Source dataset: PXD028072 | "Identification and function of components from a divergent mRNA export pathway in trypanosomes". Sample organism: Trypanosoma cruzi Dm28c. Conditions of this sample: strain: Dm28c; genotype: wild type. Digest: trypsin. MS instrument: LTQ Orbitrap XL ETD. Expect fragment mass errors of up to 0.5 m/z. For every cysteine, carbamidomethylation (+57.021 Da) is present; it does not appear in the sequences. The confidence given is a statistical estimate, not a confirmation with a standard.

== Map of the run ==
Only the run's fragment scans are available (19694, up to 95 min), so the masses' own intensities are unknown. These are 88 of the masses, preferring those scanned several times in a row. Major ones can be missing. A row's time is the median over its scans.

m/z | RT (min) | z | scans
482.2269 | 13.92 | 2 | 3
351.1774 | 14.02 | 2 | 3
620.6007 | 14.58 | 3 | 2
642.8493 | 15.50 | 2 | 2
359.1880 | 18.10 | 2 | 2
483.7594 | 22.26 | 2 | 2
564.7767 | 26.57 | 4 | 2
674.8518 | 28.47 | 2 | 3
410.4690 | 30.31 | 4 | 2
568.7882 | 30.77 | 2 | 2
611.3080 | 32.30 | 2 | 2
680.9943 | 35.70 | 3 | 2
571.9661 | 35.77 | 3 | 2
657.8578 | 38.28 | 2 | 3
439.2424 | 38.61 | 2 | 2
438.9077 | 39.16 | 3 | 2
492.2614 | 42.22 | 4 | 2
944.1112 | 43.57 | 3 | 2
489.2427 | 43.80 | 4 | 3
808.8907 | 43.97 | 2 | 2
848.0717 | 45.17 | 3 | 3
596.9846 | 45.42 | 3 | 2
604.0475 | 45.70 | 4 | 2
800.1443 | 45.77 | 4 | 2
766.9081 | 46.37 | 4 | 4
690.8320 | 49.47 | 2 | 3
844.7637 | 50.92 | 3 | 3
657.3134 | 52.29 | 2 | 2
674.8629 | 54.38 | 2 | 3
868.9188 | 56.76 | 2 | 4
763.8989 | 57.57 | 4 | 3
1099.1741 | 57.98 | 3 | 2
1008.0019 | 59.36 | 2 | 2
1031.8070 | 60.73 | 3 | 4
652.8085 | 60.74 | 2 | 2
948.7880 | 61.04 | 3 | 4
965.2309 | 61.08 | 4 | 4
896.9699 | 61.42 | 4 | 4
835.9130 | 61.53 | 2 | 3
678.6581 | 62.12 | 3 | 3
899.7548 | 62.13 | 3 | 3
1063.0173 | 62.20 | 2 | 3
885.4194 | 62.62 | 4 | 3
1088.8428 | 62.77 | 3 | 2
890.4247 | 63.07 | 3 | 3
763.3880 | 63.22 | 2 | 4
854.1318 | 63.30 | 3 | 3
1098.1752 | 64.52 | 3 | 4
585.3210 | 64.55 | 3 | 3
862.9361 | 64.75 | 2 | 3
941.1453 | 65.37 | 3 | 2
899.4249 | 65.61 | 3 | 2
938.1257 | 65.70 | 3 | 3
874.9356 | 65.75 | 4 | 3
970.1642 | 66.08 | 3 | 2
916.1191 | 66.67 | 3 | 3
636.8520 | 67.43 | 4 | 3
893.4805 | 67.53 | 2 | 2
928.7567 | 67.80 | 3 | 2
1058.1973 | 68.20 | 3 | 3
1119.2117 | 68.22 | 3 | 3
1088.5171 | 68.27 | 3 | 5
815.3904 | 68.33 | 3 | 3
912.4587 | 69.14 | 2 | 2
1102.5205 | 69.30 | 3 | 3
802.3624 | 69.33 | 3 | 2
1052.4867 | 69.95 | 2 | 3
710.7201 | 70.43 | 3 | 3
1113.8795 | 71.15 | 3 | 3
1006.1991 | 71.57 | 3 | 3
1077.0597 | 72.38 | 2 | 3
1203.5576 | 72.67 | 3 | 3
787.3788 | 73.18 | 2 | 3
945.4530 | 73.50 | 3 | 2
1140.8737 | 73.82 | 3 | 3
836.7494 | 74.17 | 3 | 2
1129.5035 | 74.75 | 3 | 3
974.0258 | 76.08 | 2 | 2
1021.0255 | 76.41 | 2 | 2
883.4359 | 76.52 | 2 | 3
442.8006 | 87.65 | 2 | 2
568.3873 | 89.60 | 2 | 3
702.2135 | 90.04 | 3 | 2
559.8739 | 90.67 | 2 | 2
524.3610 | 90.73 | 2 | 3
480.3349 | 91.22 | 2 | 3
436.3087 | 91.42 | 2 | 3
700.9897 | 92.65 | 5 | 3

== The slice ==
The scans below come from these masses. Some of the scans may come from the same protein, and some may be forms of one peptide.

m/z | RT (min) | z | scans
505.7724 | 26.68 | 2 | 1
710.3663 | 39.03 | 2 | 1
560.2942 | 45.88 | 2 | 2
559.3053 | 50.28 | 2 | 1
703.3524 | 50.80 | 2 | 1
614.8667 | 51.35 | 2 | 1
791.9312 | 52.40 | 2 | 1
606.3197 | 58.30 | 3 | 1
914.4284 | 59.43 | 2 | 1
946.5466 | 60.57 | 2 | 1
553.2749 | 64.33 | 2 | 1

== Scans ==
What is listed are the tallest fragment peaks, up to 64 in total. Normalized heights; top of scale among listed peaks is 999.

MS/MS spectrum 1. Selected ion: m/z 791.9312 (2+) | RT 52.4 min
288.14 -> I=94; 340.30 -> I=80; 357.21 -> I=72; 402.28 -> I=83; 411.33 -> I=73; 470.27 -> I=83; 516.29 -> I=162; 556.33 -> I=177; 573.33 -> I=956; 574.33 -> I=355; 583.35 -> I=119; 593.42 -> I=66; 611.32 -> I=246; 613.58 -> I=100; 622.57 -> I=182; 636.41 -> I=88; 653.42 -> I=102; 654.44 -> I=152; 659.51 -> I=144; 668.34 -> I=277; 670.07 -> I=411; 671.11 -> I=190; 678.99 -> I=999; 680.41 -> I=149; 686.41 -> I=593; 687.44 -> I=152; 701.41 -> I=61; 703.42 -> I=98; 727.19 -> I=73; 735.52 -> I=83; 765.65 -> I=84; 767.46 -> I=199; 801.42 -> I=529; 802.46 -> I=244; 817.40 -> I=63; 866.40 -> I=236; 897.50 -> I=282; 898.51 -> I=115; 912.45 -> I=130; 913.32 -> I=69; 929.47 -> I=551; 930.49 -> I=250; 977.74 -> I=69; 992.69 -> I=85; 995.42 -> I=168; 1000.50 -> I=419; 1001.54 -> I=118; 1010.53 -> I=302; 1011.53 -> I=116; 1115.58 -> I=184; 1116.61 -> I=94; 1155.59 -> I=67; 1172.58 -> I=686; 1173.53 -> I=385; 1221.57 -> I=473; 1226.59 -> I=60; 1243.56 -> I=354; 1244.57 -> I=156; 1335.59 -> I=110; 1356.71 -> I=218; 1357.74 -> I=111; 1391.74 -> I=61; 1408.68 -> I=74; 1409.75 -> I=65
Candidate: IILAGDAQDLGNNLR
Chance of being right: 0.99
Identified fragments:
288.14 y2
340.30 b3
402.28 y3
411.33 b4
516.29 y4
556.33 y5-NH3
573.33 y5
574.33 y5 M+1
583.35 b6
622.57 y12++
636.41 b7-H2O
654.44 b7
668.34 y6-H2O
678.99 y13++
686.41 y6
687.44 y6 M+1
735.52 y14++
801.42 y7
802.46 y7 M+1
897.50 b9
898.51 b9 M+1
912.45 y8-NH3
913.32 y8-NH3 M+1
929.47 y8
930.49 y8 M+1
1000.50 y9
1001.54 y9 M+1
1010.53 b10
1011.53 b10 M+1
1115.58 y10
1116.61 y10 M+1
1155.59 y11-NH3
1172.58 y11
1173.53 y11 M+1
1226.59 y12-NH3
1243.56 y12
1244.57 y12 M+1
1356.71 y13
1357.74 y13 M+1
1391.74 b14-NH3
1408.68 b14
1409.75 b14 M+1

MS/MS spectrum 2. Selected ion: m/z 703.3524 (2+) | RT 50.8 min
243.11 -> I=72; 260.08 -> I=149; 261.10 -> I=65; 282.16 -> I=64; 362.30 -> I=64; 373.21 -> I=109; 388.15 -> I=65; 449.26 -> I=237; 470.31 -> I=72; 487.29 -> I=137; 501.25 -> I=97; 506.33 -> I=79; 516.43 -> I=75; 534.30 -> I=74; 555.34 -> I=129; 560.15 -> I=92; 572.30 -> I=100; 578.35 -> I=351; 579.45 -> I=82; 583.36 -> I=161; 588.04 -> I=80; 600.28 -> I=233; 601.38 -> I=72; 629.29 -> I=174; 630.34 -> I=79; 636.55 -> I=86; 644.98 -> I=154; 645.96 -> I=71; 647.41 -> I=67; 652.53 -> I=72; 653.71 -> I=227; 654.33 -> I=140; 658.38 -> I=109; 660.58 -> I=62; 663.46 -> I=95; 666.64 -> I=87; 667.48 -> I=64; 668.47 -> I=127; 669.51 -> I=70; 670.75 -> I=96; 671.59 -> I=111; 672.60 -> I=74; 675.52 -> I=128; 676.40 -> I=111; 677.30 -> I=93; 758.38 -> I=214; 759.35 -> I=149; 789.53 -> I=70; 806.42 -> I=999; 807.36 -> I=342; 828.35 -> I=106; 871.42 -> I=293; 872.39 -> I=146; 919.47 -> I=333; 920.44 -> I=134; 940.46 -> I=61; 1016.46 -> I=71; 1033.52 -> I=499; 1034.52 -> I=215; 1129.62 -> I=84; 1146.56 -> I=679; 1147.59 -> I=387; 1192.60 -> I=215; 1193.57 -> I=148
Candidate: VCLNLLDESTNK
Chance of being right: 0.99
Identified fragments:
260.08 b2
362.30 y3
373.21 b3
449.26 y4
470.31 b4-NH3
487.29 b4
572.30 a5
578.35 y5
579.45 y5 M+1
583.36 b5-NH3
600.28 b5
601.38 b5 M+1
644.98 y11-H2O++
806.42 y7
807.36 y7 M+1
828.35 b7
919.47 y8
920.44 y8 M+1
940.46 b8-NH3
1033.52 y9
1034.52 y9 M+1
1129.62 y10-NH3
1146.56 y10
1147.59 y10 M+1

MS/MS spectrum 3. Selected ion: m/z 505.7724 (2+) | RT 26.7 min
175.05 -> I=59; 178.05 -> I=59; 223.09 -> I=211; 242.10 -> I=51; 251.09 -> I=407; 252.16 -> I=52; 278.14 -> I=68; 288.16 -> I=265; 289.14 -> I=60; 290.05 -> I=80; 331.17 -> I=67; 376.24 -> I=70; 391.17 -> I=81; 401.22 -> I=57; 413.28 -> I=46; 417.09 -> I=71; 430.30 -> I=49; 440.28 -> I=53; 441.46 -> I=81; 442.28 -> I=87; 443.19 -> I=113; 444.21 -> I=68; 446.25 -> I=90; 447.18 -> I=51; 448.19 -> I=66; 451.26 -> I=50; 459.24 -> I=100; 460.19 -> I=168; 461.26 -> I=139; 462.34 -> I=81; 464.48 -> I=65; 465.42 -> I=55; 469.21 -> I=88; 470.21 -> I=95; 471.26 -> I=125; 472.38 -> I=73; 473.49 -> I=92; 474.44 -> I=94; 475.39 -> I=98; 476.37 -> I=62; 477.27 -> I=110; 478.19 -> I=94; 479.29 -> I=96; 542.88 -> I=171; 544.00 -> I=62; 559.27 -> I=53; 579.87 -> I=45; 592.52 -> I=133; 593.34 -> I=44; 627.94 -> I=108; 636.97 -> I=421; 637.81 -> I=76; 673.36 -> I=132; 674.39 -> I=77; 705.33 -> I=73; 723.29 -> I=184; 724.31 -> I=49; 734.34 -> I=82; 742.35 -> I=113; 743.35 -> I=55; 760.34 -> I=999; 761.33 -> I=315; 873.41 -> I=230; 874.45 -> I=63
Candidate: HLSNAAELR
Chance of being right: 0.99
Identified fragments:
175.05 y1
223.09 a2
251.09 b2
288.16 y2
417.09 y3
470.21 y4-H2O
559.27 y5
673.36 y6
705.33 b7-H2O
723.29 b7
724.31 b7 M+1
742.35 y7-H2O
760.34 y7
761.33 y7 M+1
873.41 y8
874.45 y8 M+1

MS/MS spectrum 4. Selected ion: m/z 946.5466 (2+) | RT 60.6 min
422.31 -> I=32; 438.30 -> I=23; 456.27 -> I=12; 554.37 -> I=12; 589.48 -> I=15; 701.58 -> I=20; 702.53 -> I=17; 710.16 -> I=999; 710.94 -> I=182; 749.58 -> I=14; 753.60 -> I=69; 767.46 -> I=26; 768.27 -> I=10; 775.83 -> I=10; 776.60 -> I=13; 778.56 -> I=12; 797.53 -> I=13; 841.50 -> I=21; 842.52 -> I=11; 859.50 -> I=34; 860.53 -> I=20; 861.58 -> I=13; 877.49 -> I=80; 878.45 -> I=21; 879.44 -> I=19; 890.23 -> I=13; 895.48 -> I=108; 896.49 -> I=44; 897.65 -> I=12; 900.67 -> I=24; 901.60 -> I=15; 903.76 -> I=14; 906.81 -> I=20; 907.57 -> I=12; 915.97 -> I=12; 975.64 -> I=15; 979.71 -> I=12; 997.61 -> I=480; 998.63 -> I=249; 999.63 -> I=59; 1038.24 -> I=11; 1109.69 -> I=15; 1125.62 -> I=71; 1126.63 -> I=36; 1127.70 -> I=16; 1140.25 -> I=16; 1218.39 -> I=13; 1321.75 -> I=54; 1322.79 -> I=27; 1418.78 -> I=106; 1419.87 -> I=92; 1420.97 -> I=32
Candidate: VTVSSPPVQPPTLLTSLR
Chance of being right: 0.90
Identified fragments:
710.16 y13++
753.60 y14++
767.46 b8
768.27 b8 M+1
877.49 b9-H2O
895.48 b9
896.49 b9 M+1
900.67 y8
901.60 y8 M+1
997.61 y9
998.63 y9 M+1
1125.62 y10
1126.63 y10 M+1
1321.75 y12
1322.79 y12 M+1
1418.78 y13
1419.87 y13 M+1

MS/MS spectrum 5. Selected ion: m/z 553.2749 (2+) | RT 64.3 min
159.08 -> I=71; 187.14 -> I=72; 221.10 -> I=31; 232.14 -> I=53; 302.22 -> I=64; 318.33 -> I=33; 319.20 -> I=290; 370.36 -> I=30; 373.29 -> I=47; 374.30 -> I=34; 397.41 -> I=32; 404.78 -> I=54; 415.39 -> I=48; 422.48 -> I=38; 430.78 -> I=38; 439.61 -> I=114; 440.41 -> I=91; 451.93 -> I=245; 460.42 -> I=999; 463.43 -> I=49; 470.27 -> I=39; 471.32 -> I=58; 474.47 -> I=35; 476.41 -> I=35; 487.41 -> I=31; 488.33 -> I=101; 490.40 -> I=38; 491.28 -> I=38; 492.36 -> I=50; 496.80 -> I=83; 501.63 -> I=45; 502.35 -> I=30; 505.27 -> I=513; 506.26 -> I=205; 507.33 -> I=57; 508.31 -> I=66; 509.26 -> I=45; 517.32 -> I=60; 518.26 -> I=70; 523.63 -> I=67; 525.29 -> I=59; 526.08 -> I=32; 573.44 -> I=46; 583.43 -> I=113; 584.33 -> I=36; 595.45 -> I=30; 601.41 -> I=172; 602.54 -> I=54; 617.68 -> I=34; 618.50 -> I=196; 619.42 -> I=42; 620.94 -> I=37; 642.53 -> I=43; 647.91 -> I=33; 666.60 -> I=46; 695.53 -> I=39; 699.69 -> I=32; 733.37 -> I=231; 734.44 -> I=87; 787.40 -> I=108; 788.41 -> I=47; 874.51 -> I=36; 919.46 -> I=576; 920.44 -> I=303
Candidate: SVWDLWSGR
Chance of being right: 0.99
Identified fragments:
187.14 b2
232.14 y2
302.22 y3-NH3
319.20 y3
373.29 b3
460.42 y7++
470.27 b4-H2O
488.33 b4
505.27 y4
506.26 y4 M+1
583.43 b5-H2O
584.33 b5-H2O M+1
601.41 b5
602.54 b5 M+1
618.50 y5
619.42 y5 M+1
733.37 y6
734.44 y6 M+1
787.40 b6
788.41 b6 M+1
874.51 b7
919.46 y7
920.44 y7 M+1

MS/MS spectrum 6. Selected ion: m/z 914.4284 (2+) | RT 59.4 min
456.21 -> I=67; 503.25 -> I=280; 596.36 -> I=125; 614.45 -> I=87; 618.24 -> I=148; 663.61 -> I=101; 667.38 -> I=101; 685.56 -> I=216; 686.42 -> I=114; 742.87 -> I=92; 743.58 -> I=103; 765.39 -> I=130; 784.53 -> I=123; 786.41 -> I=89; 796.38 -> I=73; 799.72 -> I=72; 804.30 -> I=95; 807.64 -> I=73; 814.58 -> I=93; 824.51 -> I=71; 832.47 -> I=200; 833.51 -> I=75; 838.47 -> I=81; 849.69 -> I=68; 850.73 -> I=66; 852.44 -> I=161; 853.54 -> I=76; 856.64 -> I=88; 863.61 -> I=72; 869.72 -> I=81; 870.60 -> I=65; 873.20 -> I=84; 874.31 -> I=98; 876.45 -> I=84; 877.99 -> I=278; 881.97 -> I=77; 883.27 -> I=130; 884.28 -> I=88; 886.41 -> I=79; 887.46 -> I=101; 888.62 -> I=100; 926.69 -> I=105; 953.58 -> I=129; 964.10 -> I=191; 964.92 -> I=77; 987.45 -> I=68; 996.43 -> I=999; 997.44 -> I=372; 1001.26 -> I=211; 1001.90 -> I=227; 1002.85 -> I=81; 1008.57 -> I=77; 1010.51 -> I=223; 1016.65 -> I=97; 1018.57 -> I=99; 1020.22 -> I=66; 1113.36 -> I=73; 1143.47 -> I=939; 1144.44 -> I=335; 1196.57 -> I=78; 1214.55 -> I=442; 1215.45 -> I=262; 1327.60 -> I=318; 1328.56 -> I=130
Candidate: ASGGDILAFSGSFDAGAER
Chance of being right: 0.90
Identified fragments:
503.25 y5
596.36 b7-H2O
614.45 b7
618.24 y6
667.38 b8-H2O
765.39 y7
832.47 b9
833.51 b9 M+1
852.44 y8
853.54 y8 M+1
996.43 y10
997.44 y10 M+1
1143.47 y11
1144.44 y11 M+1
1196.57 y12-H2O
1214.55 y12
1215.45 y12 M+1
1327.60 y13
1328.56 y13 M+1

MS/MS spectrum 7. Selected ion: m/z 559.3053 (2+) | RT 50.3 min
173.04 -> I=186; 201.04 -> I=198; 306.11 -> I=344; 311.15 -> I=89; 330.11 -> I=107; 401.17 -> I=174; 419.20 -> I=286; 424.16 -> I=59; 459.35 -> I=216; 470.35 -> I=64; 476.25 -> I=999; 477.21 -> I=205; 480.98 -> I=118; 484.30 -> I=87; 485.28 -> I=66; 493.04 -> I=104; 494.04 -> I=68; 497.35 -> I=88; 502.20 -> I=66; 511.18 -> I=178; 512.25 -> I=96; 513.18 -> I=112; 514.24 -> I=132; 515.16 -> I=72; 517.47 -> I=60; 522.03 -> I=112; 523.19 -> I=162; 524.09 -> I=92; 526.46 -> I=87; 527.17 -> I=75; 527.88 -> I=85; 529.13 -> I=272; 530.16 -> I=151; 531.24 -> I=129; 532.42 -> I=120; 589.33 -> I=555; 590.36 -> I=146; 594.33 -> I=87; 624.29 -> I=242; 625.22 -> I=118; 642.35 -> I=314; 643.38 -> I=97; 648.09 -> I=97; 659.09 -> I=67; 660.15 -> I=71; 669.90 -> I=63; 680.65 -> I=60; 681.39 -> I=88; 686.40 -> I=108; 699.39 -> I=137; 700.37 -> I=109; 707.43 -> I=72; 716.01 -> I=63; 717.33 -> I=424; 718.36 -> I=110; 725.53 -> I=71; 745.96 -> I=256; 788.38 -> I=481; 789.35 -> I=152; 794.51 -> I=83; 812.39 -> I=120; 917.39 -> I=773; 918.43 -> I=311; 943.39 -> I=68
Candidate: SIEAQLGIMR
Chance of being right: 0.99
Identified fragments:
173.04 a2
201.04 b2
306.11 y2
330.11 b3
401.17 b4
419.20 y3
476.25 y4
477.21 y4 M+1
511.18 b5-H2O
529.13 b5
589.33 y5
590.36 y5 M+1
624.29 b6-H2O
625.22 b6-H2O M+1
642.35 b6
643.38 b6 M+1
681.39 b7-H2O
699.39 b7
717.33 y6
718.36 y6 M+1
788.38 y7
789.35 y7 M+1
812.39 b8
917.39 y8
918.43 y8 M+1
943.39 b9

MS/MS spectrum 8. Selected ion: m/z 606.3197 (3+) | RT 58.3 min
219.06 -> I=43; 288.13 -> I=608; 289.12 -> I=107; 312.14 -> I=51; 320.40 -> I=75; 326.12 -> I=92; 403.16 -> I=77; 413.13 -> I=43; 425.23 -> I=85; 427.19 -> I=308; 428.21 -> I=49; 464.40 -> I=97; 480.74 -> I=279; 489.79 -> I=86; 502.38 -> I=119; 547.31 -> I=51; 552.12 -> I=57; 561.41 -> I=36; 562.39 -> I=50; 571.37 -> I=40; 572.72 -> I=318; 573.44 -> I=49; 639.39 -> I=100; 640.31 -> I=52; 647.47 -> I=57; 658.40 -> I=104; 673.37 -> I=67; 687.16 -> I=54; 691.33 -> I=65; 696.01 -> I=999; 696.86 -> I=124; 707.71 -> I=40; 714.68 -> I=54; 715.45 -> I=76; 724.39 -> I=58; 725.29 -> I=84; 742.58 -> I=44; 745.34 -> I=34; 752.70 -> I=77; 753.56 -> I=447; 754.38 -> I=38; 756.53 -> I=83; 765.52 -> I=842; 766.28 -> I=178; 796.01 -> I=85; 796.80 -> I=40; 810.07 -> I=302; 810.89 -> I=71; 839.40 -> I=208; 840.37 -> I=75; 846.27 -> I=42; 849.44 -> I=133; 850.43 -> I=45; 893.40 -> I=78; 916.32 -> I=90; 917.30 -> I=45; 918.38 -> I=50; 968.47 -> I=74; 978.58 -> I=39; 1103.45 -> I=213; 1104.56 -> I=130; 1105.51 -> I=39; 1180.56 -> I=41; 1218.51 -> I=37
Candidate: TPLDPLSDEPLHVDLR
Chance of being right: 0.99
Identified fragments:
288.13 y2
312.14 b3
403.16 y3
425.23 y7++
427.19 b4
428.21 b4 M+1
464.40 y12+++
480.74 y8-H2O++
489.79 y8++
502.38 y4
547.31 y9++
572.72 y15+++
639.39 y5
640.31 y5 M+1
647.47 y11++
658.40 b12++
696.01 y12++
724.39 b7
753.56 y13++
756.53 b14-H2O++
765.52 b14++
810.07 y14++
839.40 b8
840.37 b8 M+1
849.44 y7
850.43 y7 M+1
968.47 b9
978.58 y8
1180.56 y10

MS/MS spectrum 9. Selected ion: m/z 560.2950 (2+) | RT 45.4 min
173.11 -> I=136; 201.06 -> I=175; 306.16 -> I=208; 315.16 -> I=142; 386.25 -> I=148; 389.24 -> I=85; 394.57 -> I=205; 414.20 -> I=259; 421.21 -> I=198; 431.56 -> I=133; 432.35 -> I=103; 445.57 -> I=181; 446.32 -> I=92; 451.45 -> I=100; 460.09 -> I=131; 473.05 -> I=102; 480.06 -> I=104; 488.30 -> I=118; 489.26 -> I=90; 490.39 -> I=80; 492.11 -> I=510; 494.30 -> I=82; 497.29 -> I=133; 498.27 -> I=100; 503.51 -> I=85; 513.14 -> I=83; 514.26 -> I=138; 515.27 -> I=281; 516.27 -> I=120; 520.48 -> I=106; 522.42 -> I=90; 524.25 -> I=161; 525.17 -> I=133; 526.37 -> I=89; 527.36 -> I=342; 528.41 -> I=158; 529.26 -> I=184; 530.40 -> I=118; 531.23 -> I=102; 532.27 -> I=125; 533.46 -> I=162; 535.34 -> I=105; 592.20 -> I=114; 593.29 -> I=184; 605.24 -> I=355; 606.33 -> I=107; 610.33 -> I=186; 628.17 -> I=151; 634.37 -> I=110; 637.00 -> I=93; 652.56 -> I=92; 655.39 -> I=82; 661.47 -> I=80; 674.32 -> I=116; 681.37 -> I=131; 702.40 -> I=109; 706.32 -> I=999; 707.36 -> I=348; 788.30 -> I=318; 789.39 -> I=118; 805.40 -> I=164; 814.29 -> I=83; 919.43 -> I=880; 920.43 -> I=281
Candidate: TVNVTLADMR
Chance of being right: 0.99
Identified fragments:
173.11 a2
201.06 b2
306.16 y2
315.16 b3
386.25 a4
414.20 b4
421.21 y3
492.11 y4
497.29 b5-H2O
515.27 b5
516.27 b5 M+1
605.24 y5
606.33 y5 M+1
610.33 b6-H2O
681.37 b7-H2O
706.32 y6
707.36 y6 M+1
805.40 y7
919.43 y8
920.43 y8 M+1

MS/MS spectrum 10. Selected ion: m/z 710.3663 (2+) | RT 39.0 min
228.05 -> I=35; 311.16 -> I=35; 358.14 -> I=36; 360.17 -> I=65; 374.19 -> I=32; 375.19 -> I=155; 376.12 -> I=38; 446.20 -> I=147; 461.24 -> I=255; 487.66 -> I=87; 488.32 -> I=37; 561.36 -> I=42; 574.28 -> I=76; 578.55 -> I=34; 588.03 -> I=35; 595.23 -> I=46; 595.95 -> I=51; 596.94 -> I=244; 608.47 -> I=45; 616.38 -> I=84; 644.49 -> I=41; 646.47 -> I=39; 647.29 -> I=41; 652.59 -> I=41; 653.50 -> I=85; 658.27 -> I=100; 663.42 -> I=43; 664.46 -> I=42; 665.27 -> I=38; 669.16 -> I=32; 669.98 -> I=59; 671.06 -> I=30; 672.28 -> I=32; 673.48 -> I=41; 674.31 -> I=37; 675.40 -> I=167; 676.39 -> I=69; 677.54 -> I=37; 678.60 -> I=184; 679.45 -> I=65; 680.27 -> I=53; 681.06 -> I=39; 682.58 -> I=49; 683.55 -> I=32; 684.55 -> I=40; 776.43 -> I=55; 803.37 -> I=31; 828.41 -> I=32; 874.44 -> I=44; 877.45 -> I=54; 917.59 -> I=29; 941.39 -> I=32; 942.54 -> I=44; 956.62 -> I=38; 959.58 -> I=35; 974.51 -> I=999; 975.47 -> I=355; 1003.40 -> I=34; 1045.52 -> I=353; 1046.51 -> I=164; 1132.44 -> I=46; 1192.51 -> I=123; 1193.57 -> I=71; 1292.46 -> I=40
Candidate: NLM[Oxidation]APTTTISAQR
Chance of being right: 0.99
Identified fragments:
228.05 b2
358.14 b3-NH3
374.19 y3
375.19 b3
376.12 b3 M+1
446.20 b4
461.24 y4
487.66 y9++
574.28 y5
596.94 y11++
616.38 a6
653.50 y12++
658.27 y6-NH3
675.40 y6
676.39 y6 M+1
776.43 y7
828.41 b8-H2O
877.45 y8
941.39 b9-H2O
942.54 b9-NH3
959.58 b9
974.51 y9
975.47 y9 M+1
1045.52 y10
1046.51 b10
1192.51 y11
1193.57 y11 M+1

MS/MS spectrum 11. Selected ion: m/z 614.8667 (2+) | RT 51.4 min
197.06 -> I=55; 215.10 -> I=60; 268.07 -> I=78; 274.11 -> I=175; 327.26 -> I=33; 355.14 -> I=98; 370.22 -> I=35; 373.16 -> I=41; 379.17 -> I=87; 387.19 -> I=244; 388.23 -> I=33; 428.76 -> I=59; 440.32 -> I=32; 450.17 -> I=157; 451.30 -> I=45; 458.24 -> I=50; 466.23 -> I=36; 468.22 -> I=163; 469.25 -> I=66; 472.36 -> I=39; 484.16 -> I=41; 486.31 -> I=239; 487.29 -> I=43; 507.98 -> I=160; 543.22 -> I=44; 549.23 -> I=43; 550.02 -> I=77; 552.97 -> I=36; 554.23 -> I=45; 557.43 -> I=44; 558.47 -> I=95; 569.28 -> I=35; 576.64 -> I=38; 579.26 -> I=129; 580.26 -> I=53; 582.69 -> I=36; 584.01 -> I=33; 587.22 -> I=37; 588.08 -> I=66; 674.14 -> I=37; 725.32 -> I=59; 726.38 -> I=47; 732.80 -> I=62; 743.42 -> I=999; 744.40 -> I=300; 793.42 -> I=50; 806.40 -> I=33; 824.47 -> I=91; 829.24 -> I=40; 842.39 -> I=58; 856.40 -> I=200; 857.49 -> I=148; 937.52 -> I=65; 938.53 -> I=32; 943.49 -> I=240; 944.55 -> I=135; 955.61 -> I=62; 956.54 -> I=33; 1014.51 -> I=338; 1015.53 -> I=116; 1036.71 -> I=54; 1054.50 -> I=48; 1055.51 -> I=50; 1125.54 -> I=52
Candidate: LTASIEQVIVR
Chance of being right: 0.99
Identified fragments:
197.06 b2-H2O
215.10 b2
268.07 b3-H2O
274.11 y2
355.14 b4-H2O
370.22 y3-NH3
373.16 b4
387.19 y3
388.23 y3 M+1
428.76 y7++
458.24 a5
468.22 b5-H2O
472.36 y8++
486.31 y4
487.29 y4 M+1
507.98 y9++
558.47 y10++
743.42 y6
744.40 y6 M+1
824.47 b8-H2O
842.39 b8
856.40 y7
937.52 b9-H2O
943.49 y8
944.55 y8 M+1
955.61 b9
956.54 b9 M+1
1014.51 y9
1015.53 y9 M+1
1054.50 b10

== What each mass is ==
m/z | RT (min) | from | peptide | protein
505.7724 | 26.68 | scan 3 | HLSNAAELR | N-terminal region of Chorein, a TM vesicle-mediated sorter family protein (A0A2V2XI44)
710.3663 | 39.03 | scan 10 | NLM[Oxidation]APTTTISAQR | N-terminal region of Chorein, a TM vesicle-mediated sorter family protein (A0A2V2XI44)
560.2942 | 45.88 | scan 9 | TVNVTLADMR | N-terminal region of Chorein, a TM vesicle-mediated sorter family protein (A0A2V2XI44)
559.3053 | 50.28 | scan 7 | SIEAQLGIMR | N-terminal region of Chorein, a TM vesicle-mediated sorter family protein (A0A2V2XI44)
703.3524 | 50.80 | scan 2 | VCLNLLDESTNK | N-terminal region of Chorein, a TM vesicle-mediated sorter family protein (A0A2V2XI44)
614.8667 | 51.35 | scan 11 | LTASIEQVIVR | N-terminal region of Chorein, a TM vesicle-mediated sorter family protein (A0A2V2XI44)
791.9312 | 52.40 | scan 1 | IILAGDAQDLGNNLR | N-terminal region of Chorein, a TM vesicle-mediated sorter family protein (A0A2V2XI44)
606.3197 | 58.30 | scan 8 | TPLDPLSDEPLHVDLR | N-terminal region of Chorein, a TM vesicle-mediated sorter family protein (A0A2V2XI44)
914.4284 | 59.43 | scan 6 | ASGGDILAFSGSFDAGAER | N-terminal region of Chorein, a TM vesicle-mediated sorter family protein (A0A2V2XI44)
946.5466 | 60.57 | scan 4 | VTVSSPPVQPPTLLTSLR | N-terminal region of Chorein, a TM vesicle-mediated sorter family protein (A0A2V2XI44)
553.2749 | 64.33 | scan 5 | SVWDLWSGR | N-terminal region of Chorein, a TM vesicle-mediated sorter family protein (A0A2V2XI44)

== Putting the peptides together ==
- Scans 1, 2, 3, 4, 5, 6, 7, 8, 9, 10 and 11: 11 peptides of N-terminal region of Chorein, a TM vesicle-mediated sorter family protein (C3747_6g529, A0A2V2XI44). These scans cover residues 1358-1366, 1415-1432, 1522-1537, 1647-1658, 1737-1745, 1934-1952, 2025-2049, 2120-2132, 2251-2260 and 2373-2383 of its 4888 residues.